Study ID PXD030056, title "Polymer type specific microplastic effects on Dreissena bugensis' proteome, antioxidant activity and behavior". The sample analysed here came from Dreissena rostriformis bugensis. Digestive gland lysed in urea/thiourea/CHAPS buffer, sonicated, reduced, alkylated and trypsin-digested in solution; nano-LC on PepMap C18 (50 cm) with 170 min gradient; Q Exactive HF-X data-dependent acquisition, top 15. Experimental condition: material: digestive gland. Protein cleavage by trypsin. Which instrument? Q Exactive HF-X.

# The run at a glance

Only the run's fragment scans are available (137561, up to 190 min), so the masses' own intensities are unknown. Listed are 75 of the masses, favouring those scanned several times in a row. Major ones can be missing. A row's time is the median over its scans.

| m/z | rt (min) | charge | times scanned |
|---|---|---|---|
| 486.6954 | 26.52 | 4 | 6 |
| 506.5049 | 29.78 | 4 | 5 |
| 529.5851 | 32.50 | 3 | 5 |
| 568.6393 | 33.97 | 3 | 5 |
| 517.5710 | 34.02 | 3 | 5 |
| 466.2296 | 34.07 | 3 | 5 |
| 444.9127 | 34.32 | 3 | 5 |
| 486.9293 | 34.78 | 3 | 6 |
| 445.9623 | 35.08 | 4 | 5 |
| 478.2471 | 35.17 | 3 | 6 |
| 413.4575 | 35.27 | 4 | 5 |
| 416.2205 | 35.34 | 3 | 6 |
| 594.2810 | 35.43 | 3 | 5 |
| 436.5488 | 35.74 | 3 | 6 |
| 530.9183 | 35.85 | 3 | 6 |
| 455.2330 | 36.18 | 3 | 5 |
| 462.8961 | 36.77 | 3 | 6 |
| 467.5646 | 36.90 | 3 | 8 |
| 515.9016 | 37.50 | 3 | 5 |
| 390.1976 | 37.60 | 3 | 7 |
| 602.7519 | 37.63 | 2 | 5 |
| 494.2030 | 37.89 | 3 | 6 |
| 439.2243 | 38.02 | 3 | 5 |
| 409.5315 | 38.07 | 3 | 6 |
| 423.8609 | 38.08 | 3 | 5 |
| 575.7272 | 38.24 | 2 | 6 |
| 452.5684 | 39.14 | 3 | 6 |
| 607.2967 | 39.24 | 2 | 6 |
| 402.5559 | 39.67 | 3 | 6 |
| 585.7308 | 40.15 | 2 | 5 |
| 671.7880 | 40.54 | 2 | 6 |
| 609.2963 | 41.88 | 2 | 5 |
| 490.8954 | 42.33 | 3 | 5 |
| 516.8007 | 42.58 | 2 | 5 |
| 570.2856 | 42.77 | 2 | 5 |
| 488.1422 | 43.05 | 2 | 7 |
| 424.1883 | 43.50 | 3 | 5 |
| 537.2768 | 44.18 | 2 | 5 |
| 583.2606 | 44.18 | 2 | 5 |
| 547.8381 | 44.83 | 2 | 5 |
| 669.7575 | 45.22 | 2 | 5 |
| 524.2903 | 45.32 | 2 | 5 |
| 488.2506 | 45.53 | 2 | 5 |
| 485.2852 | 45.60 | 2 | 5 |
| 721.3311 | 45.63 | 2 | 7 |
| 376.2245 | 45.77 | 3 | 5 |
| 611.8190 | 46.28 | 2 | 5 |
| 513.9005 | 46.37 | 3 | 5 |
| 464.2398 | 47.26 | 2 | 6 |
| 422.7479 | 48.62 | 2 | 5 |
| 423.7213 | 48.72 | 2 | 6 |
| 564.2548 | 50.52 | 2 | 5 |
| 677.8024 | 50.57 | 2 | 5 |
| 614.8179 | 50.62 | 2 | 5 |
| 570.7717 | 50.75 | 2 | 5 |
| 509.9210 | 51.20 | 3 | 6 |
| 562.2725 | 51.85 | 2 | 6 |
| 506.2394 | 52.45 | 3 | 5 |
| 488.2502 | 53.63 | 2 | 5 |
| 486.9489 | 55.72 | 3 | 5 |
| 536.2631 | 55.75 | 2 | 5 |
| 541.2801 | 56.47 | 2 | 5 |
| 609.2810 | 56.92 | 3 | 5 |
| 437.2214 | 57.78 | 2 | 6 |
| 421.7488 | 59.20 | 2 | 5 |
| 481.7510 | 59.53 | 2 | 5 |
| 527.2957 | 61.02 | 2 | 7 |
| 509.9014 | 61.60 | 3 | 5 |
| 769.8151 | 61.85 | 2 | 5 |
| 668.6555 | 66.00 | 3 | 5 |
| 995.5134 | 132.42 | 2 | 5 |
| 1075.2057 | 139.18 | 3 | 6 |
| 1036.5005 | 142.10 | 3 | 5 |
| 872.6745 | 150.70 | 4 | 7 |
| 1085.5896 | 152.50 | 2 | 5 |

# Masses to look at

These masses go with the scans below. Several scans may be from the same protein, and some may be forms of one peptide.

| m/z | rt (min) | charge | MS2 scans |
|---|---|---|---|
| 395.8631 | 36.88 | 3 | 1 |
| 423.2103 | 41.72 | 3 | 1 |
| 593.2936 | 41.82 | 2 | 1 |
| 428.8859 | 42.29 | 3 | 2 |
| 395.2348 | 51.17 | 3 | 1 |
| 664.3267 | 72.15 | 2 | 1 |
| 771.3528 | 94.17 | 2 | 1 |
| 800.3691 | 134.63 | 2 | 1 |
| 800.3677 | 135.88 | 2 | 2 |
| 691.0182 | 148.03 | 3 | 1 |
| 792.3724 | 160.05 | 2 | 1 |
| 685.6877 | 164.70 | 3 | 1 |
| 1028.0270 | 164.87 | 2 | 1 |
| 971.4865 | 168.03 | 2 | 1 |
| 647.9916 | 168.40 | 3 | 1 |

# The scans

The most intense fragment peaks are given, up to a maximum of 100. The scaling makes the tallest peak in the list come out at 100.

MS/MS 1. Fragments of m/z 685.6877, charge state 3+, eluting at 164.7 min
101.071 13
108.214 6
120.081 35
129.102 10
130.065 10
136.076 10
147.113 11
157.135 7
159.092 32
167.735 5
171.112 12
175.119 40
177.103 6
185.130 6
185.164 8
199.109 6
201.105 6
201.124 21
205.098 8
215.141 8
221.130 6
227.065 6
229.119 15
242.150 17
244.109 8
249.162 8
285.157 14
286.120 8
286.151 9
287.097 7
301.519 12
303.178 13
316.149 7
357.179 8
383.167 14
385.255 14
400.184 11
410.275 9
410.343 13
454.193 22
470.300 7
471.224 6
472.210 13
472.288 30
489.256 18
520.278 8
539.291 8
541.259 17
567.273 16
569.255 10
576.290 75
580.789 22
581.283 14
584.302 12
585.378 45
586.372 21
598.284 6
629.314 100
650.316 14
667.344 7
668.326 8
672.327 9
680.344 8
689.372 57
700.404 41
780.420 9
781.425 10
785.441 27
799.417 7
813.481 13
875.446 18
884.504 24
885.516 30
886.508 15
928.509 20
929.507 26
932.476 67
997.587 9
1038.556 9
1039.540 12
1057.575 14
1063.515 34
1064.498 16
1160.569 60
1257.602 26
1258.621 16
Candidate: LDNGLALTPPMGWLSWQR
Assignment confidence: 98%
Source protein: Alpha-galactosidase (DPMN_113170, A0A9D4KHH6, Dreissena polymorpha)
Assigned peaks: 629.314 y10²⁺, 576.290 y4, 932.476 y7, 1160.569 y9, 689.372 y5, 175.119 y1, 1063.515 y8, 159.092 imm. W, 580.789 y9²⁺, 201.124 a2, 875.446 y6, 489.256 y3, 242.150 int GLA, 567.273 b6-NH3, 229.119 b2, 285.157 int NGL, 303.178 y2, 101.071 imm. Q, 171.112 int GL, 584.302 b6, 400.184 b4, 569.255 int PPMGW, 286.151 y2-NH3, 780.420 b8-H2O, 244.109 int GW, 215.141 int LT, 286.120 int PMG, 157.135 int LA-CO, 287.097 int DNG, 185.130 int LA, 199.109 int TP

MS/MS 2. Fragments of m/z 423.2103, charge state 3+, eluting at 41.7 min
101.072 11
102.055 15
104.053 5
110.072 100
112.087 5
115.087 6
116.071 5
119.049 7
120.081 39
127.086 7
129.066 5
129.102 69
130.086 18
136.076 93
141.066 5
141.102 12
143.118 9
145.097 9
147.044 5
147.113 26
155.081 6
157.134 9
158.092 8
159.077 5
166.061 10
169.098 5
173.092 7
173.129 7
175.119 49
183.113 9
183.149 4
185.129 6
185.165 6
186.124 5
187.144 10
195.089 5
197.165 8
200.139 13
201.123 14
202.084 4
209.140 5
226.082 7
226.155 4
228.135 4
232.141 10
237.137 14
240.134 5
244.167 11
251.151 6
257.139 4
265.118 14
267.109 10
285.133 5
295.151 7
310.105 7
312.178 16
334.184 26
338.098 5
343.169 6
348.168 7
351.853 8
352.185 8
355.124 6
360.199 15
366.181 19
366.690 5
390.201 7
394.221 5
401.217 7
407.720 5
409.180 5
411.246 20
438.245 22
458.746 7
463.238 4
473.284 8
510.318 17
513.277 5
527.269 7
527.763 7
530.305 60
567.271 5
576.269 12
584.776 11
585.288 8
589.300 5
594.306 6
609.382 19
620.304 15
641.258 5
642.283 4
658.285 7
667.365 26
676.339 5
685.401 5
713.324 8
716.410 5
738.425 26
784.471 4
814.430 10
Candidate: VNQ(-nh3)EFHGIQGR
Assignment confidence: 40%
Not ruled out: VN(-nh3)QEFHGIQGR - 35%; anything else - 25%
Source protein: Alpha-galactosidase (DPMN_113170, A0A9D4KHH6, Dreissena polymorpha), if the peptide is right
Assigned peaks, taking the likeliest candidate: 110.072 imm. H, 530.305 y5, 175.119 y1, 120.081 imm. F, 334.184 y6²⁺, 667.365 y6, 102.055 imm. E, 360.199 y3, 576.269 y10-NH3²⁺, 584.776 y10²⁺, 101.072 imm. Q, 232.141 y2, 814.430 y7, 473.284 y4, 158.092 y1-NH3, 343.169 y3-NH3, 355.124 int NQ(-nh3)E, 407.720 y7²⁺, 112.087 imm. R-NH3, 513.277 y5-NH3, 186.124 a2, 463.238 y8-H2O²⁺

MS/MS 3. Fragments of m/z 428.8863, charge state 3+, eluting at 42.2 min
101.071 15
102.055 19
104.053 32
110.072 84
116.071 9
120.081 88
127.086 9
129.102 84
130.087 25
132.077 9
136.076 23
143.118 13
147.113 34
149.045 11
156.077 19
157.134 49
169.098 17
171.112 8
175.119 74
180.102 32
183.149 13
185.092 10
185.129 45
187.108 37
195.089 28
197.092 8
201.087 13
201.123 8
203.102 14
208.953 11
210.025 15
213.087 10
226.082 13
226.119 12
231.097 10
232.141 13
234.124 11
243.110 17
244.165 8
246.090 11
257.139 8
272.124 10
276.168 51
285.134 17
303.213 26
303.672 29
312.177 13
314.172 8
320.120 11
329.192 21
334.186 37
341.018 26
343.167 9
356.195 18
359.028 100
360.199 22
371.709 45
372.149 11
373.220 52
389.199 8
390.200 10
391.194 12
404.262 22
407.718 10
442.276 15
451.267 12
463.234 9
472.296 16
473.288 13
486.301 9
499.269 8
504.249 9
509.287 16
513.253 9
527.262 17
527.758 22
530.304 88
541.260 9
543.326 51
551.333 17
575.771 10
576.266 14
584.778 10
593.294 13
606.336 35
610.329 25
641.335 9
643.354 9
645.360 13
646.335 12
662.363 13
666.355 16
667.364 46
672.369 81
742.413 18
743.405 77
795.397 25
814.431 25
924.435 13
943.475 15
Candidate: VNQEFHGIQGR
Assignment confidence: 99%
Source protein: Alpha-galactosidase (DPMN_113170, A0A9D4KHH6, Dreissena polymorpha)
Assigned peaks: 530.304 y5, 120.081 imm. F, 110.072 imm. H, 175.119 y1, 667.364 y6, 334.186 y6²⁺, 814.431 y7, 527.758 y9-NH3²⁺, 360.199 y3, 102.055 imm. E, 356.195 int GIQG, 527.262 b9²⁺, 943.475 y8, 101.071 imm. Q, 473.288 y4, 593.294 y10²⁺, 232.141 y2, 372.149 int NQE, 407.718 y7²⁺, 584.778 y10-NH3²⁺, 463.234 b8²⁺, 197.092 b2-NH3

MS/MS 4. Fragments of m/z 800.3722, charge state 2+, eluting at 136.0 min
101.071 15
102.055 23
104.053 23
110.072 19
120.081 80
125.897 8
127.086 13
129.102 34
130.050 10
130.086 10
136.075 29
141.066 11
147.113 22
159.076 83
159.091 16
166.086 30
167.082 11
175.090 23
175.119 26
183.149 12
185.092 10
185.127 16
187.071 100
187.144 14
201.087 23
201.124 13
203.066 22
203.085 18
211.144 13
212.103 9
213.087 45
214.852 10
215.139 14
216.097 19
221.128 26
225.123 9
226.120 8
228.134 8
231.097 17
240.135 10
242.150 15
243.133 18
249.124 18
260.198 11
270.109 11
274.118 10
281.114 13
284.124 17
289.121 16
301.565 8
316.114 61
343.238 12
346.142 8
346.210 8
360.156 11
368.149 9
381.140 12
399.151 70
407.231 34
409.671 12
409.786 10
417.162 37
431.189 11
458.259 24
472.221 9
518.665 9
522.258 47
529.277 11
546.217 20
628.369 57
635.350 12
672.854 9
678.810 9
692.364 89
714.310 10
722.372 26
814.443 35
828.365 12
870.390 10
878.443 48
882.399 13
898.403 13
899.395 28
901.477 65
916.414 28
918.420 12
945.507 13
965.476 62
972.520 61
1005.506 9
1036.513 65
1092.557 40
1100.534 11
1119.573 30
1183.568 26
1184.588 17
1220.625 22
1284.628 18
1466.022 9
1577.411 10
Candidate: not identified

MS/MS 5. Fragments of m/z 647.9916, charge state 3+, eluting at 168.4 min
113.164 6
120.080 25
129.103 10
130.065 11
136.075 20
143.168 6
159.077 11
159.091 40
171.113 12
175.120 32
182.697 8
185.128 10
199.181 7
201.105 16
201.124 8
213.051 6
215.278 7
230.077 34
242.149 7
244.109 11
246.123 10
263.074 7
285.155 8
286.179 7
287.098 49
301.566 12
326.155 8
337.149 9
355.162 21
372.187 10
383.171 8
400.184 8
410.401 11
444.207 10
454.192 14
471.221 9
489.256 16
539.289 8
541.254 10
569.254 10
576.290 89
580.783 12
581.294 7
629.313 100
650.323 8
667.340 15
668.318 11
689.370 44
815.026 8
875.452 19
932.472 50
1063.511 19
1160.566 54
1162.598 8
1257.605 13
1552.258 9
Against scan 1, the neutral mass is about 113.09 Da lighter. The peaks in common include scan 1's y4, y5, y6, y7, y8, y9, y9²⁺ and y10²⁺. Moved by the same mass: scan 1's b4 to 287.098 (b3 here), b6 to 471.221 (b5 here).
Candidate: DNGLALTPPMGWLSWQR
Assignment confidence: 99%
Source protein: Alpha-galactosidase (DPMN_113170, A0A9D4KHH6, Dreissena polymorpha)
Assigned peaks: 629.313 y10²⁺, 576.290 y4, 1160.566 y9, 932.472 y7, 287.098 b3, 689.370 y5, 159.091 imm. W, 230.077 b2, 175.120 y1, 1063.511 y8, 875.452 y6, 489.256 y3, 667.340 b7-H2O, 454.192 b5-NH3, 1257.605 y10, 580.783 y9²⁺, 171.113 int GL, 668.318 b7-NH3, 244.109 int GW, 185.128 int LA, 372.187 a4, 569.254 int PPMGW, 471.221 b5, 326.155 int PPM, 201.124 int LS, 285.155 int NGL, 400.184 b4, 242.149 int GLA, 213.051 b2-NH3

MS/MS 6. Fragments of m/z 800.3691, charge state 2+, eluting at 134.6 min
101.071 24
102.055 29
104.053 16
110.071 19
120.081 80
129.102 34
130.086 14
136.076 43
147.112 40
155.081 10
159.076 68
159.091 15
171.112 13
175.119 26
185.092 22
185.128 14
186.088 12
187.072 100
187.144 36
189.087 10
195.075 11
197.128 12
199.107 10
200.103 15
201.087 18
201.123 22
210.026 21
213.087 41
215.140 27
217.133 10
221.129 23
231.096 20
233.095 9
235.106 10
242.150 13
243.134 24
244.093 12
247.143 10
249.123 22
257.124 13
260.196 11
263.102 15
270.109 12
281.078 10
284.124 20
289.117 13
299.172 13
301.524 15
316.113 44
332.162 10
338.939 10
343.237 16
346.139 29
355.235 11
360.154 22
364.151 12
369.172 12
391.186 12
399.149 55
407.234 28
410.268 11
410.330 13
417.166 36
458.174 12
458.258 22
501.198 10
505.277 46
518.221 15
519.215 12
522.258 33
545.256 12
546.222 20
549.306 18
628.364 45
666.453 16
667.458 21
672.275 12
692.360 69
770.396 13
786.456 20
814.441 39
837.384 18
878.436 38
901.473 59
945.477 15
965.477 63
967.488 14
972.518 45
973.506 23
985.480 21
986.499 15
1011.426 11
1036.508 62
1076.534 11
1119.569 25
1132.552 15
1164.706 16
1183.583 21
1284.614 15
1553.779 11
Candidate: unassigned

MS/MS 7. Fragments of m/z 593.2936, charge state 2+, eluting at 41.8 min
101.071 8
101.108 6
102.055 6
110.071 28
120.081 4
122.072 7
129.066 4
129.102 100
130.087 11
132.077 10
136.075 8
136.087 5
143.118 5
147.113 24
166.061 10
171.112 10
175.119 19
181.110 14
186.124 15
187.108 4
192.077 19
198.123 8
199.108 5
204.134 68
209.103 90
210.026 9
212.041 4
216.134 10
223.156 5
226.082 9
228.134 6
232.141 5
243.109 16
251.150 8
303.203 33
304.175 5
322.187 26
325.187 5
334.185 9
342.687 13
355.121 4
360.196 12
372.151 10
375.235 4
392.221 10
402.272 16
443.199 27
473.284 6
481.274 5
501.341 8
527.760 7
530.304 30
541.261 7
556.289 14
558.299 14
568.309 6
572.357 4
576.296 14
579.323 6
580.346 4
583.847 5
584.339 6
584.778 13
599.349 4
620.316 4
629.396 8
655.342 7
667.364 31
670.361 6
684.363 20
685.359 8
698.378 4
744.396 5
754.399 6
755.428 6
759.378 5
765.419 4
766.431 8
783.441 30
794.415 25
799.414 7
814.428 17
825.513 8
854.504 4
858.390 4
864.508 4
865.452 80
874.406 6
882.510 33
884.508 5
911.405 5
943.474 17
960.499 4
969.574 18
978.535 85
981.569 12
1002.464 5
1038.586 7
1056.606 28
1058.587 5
Relative to scan 3, the neutral mass is about 99.06 Da lighter. Shared peaks include scan 3's y2, y3, y4, y5, y6, y6²⁺, y7 and y8.
Candidate: NQEFHGIQGR
Assignment confidence: 99%
Source protein: Alpha-galactosidase (DPMN_113170, A0A9D4KHH6, Dreissena polymorpha)
Assigned peaks: 667.364 y6, 530.304 y5, 110.071 imm. H, 175.119 y1, 943.474 y8, 814.428 y7, 243.109 b2, 584.778 prec-NH3²⁺, 360.196 y3, 372.151 b3, 226.082 b2-NH3, 334.185 y6²⁺, 101.071 imm. Q, 527.760 y9-NH3²⁺, 102.055 imm. E, 473.284 y4, 232.141 y2, 120.081 imm. F, 355.121 b3-NH3

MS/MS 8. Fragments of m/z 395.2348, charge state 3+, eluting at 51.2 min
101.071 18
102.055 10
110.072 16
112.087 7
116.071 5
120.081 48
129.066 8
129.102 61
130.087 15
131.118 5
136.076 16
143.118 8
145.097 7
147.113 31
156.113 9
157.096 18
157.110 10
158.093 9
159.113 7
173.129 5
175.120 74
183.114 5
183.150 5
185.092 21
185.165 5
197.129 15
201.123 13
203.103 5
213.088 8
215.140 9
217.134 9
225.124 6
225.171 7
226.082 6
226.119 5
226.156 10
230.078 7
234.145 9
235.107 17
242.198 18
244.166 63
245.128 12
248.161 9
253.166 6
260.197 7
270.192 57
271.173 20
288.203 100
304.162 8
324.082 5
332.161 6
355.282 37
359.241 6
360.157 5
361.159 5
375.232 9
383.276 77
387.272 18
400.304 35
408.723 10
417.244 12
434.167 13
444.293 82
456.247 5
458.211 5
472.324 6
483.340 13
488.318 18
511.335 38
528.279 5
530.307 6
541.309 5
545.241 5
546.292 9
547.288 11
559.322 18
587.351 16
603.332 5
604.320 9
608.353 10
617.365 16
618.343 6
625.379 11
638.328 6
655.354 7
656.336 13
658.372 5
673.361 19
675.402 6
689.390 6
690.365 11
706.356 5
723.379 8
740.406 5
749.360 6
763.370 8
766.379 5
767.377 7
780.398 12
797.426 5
Candidate: RLLQNDGVIR
Assignment confidence: 99%
Source protein: Alpha-galactosidase (DPMN_113170, A0A9D4KHH6, Dreissena polymorpha)
Assigned peaks: 288.203 y2, 444.293 y4, 383.276 b3, 175.120 y1, 129.102 int GV-CO, 270.192 b2, 511.335 b4, 355.282 a3, 271.173 y2-NH3, 673.361 y6, 559.322 y5, 242.198 a2, 101.071 imm. Q, 387.272 y3, 157.096 int GV, 656.336 y6-NH3, 483.340 a4, 780.398 b7-NH3, 625.379 b5, 608.353 b5-NH3, 157.110 y1-H2O, 158.093 y1-NH3, 723.379 b6-NH3, 112.087 imm. R-NH3, 230.078 int ND, 655.354 y6-H2O, 253.166 b2-NH3, 740.406 b6, 797.426 b7, 541.309 y5-H2O

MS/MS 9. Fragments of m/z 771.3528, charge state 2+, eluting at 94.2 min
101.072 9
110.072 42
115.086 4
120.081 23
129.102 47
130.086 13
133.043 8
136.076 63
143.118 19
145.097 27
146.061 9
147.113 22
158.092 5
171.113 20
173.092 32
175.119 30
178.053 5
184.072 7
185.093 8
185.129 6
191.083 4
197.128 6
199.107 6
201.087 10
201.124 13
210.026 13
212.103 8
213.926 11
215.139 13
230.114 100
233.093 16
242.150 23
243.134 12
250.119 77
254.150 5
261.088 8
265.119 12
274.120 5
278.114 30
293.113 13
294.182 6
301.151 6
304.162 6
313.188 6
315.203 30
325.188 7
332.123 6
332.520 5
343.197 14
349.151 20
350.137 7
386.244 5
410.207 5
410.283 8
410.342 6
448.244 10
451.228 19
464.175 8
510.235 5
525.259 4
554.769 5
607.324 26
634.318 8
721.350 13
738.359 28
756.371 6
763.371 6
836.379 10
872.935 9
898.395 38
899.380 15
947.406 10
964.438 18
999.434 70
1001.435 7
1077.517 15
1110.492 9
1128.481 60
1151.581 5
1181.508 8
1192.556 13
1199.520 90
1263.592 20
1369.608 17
Candidate: NYADIQDSWDSVK selected as M+1
Assignment confidence: 99%
Source protein: Alpha-galactosidase (DPMN_113170, A0A9D4KHH6, Dreissena polymorpha)
Assigned peaks: 250.119 a2, 136.076 imm. Y, 129.102 y1-H2O, 278.114 b2, 315.203 y3-H2O, 147.113 y1, 1263.592 y11, 349.151 b3, 964.438 y8, 1077.517 y9, 1192.556 y10, 721.350 y6, 130.086 y1-NH3, 836.379 y7, 448.244 y4, 947.406 y8-NH3, 101.072 imm. Q, 464.175 b4, 634.318 y5, 261.088 b2-NH3, 350.137 int YAD, 332.123 b3-NH3

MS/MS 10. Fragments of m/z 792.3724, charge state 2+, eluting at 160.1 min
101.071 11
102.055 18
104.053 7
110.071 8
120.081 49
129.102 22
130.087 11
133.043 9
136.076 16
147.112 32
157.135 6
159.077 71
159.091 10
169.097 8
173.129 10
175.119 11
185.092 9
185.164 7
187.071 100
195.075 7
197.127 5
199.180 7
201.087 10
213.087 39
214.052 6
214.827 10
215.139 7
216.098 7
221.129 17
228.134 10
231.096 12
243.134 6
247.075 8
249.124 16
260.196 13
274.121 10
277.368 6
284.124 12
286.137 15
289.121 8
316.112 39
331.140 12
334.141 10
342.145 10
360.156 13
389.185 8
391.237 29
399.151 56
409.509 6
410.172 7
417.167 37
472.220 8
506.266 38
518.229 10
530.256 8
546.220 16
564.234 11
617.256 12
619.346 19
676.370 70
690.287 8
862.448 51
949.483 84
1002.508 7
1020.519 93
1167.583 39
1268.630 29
Candidate: unassigned

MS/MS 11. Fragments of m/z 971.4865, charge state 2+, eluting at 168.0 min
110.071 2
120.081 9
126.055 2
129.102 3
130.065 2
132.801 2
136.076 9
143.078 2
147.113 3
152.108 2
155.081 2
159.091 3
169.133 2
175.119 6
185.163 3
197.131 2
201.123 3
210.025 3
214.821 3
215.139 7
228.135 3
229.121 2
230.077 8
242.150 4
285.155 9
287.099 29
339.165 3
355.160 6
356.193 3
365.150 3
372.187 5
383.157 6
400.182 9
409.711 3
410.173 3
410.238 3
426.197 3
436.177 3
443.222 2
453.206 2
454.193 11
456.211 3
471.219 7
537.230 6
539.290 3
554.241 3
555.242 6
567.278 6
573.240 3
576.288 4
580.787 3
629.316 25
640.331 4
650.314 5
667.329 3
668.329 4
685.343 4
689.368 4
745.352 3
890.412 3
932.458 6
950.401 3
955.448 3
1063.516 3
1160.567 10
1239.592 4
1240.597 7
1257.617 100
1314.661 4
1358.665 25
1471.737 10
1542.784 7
Same neutral mass as scan 5, in a different charge state and at about the same time. Recurring here: that scan's y1, y4, y5, y8, y9, y9²⁺, y10 and y10²⁺.
Candidate: DNGLALTPPMGWLSWQR
Assignment confidence: 99%
Source protein: Alpha-galactosidase (DPMN_113170, A0A9D4KHH6, Dreissena polymorpha)
Assigned peaks: 1257.617 y10, 287.099 b3, 1358.665 y11, 629.316 y10²⁺, 454.193 b5-NH3, 1160.567 y9, 1471.737 y12, 400.182 b4, 285.155 int NGL, 230.077 b2, 471.219 b5, 1240.597 y10-NH3, 1542.784 y13, 215.139 int LT, 383.157 b4-NH3, 175.119 y1, 567.278 b6-NH3, 372.187 a4, 689.368 y5, 242.150 int GLA, 1239.592 y10-H2O, 685.343 b7, 668.329 b7-NH3, 576.288 y4, 356.193 int NGLA, 201.123 int LS, 1063.516 y8, 159.091 imm. W, 580.787 y9²⁺, 443.222 a5, 453.206 b5-H2O

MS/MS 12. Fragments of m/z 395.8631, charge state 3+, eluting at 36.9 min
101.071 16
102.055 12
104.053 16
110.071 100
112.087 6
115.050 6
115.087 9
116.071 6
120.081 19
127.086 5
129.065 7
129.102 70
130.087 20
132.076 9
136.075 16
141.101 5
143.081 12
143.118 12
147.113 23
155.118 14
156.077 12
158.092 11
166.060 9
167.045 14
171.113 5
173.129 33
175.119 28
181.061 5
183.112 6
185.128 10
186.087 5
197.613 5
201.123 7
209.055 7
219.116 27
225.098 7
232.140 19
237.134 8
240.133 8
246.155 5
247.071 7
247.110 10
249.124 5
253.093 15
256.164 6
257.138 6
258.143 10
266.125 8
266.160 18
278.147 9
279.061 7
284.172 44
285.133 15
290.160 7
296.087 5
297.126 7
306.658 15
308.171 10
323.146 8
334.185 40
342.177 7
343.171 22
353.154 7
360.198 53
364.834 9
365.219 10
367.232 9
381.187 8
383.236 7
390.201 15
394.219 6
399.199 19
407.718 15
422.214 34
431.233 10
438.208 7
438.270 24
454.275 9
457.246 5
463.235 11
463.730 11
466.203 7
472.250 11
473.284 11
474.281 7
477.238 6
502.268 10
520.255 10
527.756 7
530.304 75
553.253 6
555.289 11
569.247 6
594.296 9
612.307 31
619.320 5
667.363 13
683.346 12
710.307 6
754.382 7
Same neutral mass as scan 7, at another charge, but 5 min earlier. The peaks in common include scan 7's y1, y2, y3, y4, y5, y6 and y6²⁺.
Candidate: NQEFHGIQGR
Assignment confidence: 99%
Source protein: Alpha-galactosidase (DPMN_113170, A0A9D4KHH6, Dreissena polymorpha)
Assigned peaks: 110.071 imm. H, 530.304 y5, 360.198 y3, 334.185 y6²⁺, 175.119 y1, 343.171 y3-NH3, 232.140 y2, 120.081 imm. F, 101.071 imm. Q, 407.718 y7²⁺, 667.363 y6, 102.055 imm. E, 463.730 y8-NH3²⁺, 473.284 y4, 158.092 y1-NH3, 463.235 y8-H2O²⁺, 308.171 int HGI, 527.756 y9-NH3²⁺, 225.098 b2-H2O, 112.087 imm. R-NH3

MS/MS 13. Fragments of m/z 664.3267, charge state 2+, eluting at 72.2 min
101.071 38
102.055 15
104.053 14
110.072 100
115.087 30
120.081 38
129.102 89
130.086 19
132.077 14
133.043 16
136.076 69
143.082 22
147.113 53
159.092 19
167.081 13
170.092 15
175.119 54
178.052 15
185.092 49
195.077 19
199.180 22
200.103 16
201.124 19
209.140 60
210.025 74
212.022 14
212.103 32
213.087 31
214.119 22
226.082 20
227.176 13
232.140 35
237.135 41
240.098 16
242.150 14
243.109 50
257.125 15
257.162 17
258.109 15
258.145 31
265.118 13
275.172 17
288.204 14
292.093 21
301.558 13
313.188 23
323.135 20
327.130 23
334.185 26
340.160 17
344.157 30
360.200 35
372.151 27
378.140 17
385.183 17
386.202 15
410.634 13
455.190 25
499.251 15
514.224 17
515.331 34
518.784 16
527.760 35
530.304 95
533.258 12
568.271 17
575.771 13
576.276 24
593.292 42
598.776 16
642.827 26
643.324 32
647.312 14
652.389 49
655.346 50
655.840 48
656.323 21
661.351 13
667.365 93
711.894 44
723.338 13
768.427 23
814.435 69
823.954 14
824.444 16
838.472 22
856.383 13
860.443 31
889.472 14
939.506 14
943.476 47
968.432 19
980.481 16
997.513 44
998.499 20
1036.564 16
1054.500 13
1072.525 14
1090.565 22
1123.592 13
Against scan 3, this peptide measures about 43.00 Da heavier. Recurring here: that scan's y2, y3, y5, y6, y6²⁺, y7, y8 and y10²⁺.
Candidate: (carb)-VNQEFHGIQGR
Assignment confidence: 90%
Source protein: Alpha-galactosidase (DPMN_113170, A0A9D4KHH6, Dreissena polymorpha)
Assigned peaks: 110.072 imm. H, 530.304 y5, 667.365 y6, 814.435 y7, 175.119 y1, 943.476 y8, 593.292 y10²⁺, 120.081 imm. F, 101.071 imm. Q, 360.200 y3, 527.760 y9-NH3²⁺, 232.140 y2, 115.087 a1, 372.151 int NQE, 334.185 y6²⁺, 143.082 b1, 385.183 b3, 568.271 b10-H2O²⁺, 514.224 b4, 240.098 b2-NH3, 257.125 b2, 102.055 imm. E, 1054.500 y9-NH3

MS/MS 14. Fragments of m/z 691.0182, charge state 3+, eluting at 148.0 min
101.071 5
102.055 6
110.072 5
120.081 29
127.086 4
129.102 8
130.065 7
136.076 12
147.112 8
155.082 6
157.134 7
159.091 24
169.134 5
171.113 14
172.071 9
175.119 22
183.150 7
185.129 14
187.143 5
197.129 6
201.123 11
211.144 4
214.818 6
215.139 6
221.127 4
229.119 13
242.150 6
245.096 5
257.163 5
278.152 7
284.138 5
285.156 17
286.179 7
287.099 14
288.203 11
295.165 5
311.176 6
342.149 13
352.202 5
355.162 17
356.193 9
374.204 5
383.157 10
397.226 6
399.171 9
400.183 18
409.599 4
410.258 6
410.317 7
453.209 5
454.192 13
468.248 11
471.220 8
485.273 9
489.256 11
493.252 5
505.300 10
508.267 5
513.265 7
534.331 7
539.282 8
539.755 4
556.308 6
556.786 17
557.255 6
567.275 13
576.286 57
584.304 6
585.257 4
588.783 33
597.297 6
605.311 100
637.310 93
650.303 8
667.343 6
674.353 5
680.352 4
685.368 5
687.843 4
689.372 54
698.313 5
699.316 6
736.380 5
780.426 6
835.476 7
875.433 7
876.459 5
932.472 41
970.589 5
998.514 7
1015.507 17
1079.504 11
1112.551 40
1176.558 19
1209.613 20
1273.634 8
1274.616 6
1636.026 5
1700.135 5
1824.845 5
Relative to scan 1, the neutral mass is about 15.99 Da heavier. Recurring here: scan 1's b2, b4, b6, y1, y3, y4, y5 and y7. Shifted by that mass, divided by the ion's charge: scan 1's y8 to 1079.504, y9 to 1176.558, y9²⁺ to 588.783, y10²⁺ to 637.310.
Candidate: LDNGLALTPPM(ox)GWLSWQR
Assignment confidence: 95%
Source protein: Alpha-galactosidase (DPMN_113170, A0A9D4KHH6, Dreissena polymorpha)
Assigned peaks: 605.311 y10-CH4SO²⁺, 637.310 y10²⁺, 576.286 y4, 689.372 y5, 932.472 y7, 588.783 y9²⁺, 159.091 imm. W, 175.119 y1, 1209.613 y10-CH4SO, 1176.558 y9, 400.183 b4, 1015.507 y8-CH4SO, 556.786 y9-CH4SO²⁺, 285.156 int NGL, 287.099 int DNG, 342.149 int PPM(ox), 229.119 b2, 567.275 b6-NH3, 1079.504 y8, 489.256 y3, 201.123 a2, 383.157 b4-NH3, 399.171 int PPM(ox)G, 356.193 int NGLA, 485.273 a5, 513.265 b5, 584.304 b6, 780.426 b8-H2O, 556.308 a6, 242.150 int GLA, 101.071 imm. Q, 680.352 b7-NH3, 687.843 y11²⁺

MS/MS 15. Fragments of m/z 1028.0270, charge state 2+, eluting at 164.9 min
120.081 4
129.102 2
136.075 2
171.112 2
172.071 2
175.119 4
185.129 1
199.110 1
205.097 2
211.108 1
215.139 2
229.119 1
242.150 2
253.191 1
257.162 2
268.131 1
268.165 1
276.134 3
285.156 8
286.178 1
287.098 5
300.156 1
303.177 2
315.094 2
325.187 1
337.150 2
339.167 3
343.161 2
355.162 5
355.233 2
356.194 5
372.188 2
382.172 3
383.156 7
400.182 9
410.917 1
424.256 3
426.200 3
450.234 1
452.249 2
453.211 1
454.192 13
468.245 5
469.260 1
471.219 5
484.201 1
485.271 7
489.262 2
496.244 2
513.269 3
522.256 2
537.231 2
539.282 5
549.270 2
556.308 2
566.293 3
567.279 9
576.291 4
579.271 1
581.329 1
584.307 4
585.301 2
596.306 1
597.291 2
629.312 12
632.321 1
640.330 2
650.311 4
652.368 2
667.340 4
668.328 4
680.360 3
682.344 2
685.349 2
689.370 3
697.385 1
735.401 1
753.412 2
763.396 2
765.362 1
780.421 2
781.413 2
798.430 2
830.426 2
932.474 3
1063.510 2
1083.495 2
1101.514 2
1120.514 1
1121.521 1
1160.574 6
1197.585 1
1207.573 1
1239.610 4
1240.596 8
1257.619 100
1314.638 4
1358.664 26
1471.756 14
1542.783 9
Same neutral mass as scan 1, at another charge and at about the same time. The peaks in common include scan 1's y2, y3, y4, y5, y7, y8, y9 and y10²⁺.
Candidate: LDNGLALTPPMGWLSWQR
Assignment confidence: 99%
Source protein: Alpha-galactosidase (DPMN_113170, A0A9D4KHH6, Dreissena polymorpha)
Assigned peaks: 1257.619 y10, 1358.664 y11, 1471.756 y12, 629.312 y10²⁺, 1542.783 y13, 567.279 b6-NH3, 400.182 b4, 285.156 int NGL, 1240.596 y10-NH3, 485.271 a5, 383.156 b4-NH3, 1160.574 y9, 356.194 int NGLA, 287.098 int DNG, 584.307 b6, 576.291 y4, 1239.610 y10-H2O, 175.119 y1, 513.269 b5, 689.370 y5, 680.360 b7-NH3, 566.293 b6-H2O, 382.172 b4-H2O, 932.474 y7, 242.150 int GLA, 496.244 b5-NH3, 172.071 int NG, 215.139 int LT, 780.421 b8-H2O, 798.430 b8, 781.413 b8-NH3, 372.188 a4, 303.177 y2, 556.308 a6, 1063.510 y8, 171.112 int GL, 489.262 y3, 763.396 y13-NH3²⁺, 355.233 int GLAL, 343.161 b3, 268.165 int ALT-H2O, 185.129 int LA, 229.119 b2, 286.178 int ALT, 211.108 b2-H2O, 697.385 b7

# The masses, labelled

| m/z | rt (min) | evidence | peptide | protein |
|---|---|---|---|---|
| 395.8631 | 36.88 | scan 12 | NQEFHGIQGR | Alpha-galactosidase (A0A9D4KHH6) |
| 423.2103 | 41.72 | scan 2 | VNQ(-nh3)EFHGIQGR (only a guess) | Alpha-galactosidase (A0A9D4KHH6), if the peptide is right |
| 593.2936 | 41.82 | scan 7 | NQEFHGIQGR | Alpha-galactosidase (A0A9D4KHH6) |
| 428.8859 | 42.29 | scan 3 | VNQEFHGIQGR | Alpha-galactosidase (A0A9D4KHH6) |
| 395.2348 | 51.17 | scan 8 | RLLQNDGVIR | Alpha-galactosidase (A0A9D4KHH6) |
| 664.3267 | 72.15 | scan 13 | (carb)-VNQEFHGIQGR | Alpha-galactosidase (A0A9D4KHH6) |
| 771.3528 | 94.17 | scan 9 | NYADIQDSWDSVK selected as M+1 | Alpha-galactosidase (A0A9D4KHH6) |
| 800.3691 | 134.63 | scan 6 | not assigned | - |
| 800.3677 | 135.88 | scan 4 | not assigned | - |
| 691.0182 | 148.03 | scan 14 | LDNGLALTPPM(ox)GWLSWQR | Alpha-galactosidase (A0A9D4KHH6) |
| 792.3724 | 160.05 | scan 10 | not assigned | - |
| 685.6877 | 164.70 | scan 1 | LDNGLALTPPMGWLSWQR | Alpha-galactosidase (A0A9D4KHH6) |
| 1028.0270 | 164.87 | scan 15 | LDNGLALTPPMGWLSWQR | Alpha-galactosidase (A0A9D4KHH6) |
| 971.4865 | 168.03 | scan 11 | DNGLALTPPMGWLSWQR | Alpha-galactosidase (A0A9D4KHH6) |
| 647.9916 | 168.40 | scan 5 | DNGLALTPPMGWLSWQR | Alpha-galactosidase (A0A9D4KHH6) |

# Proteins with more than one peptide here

- Scans 1, 3, 5, 7, 8, 9, 11, 12, 13, 14 and 15: 6 peptides of Alpha-galactosidase (DPMN_113170, A0A9D4KHH6, Dreissena polymorpha). These scans cover residues 17-34, 213-225 and 294-314 of its 405 residues. Scan 2 may belong here too.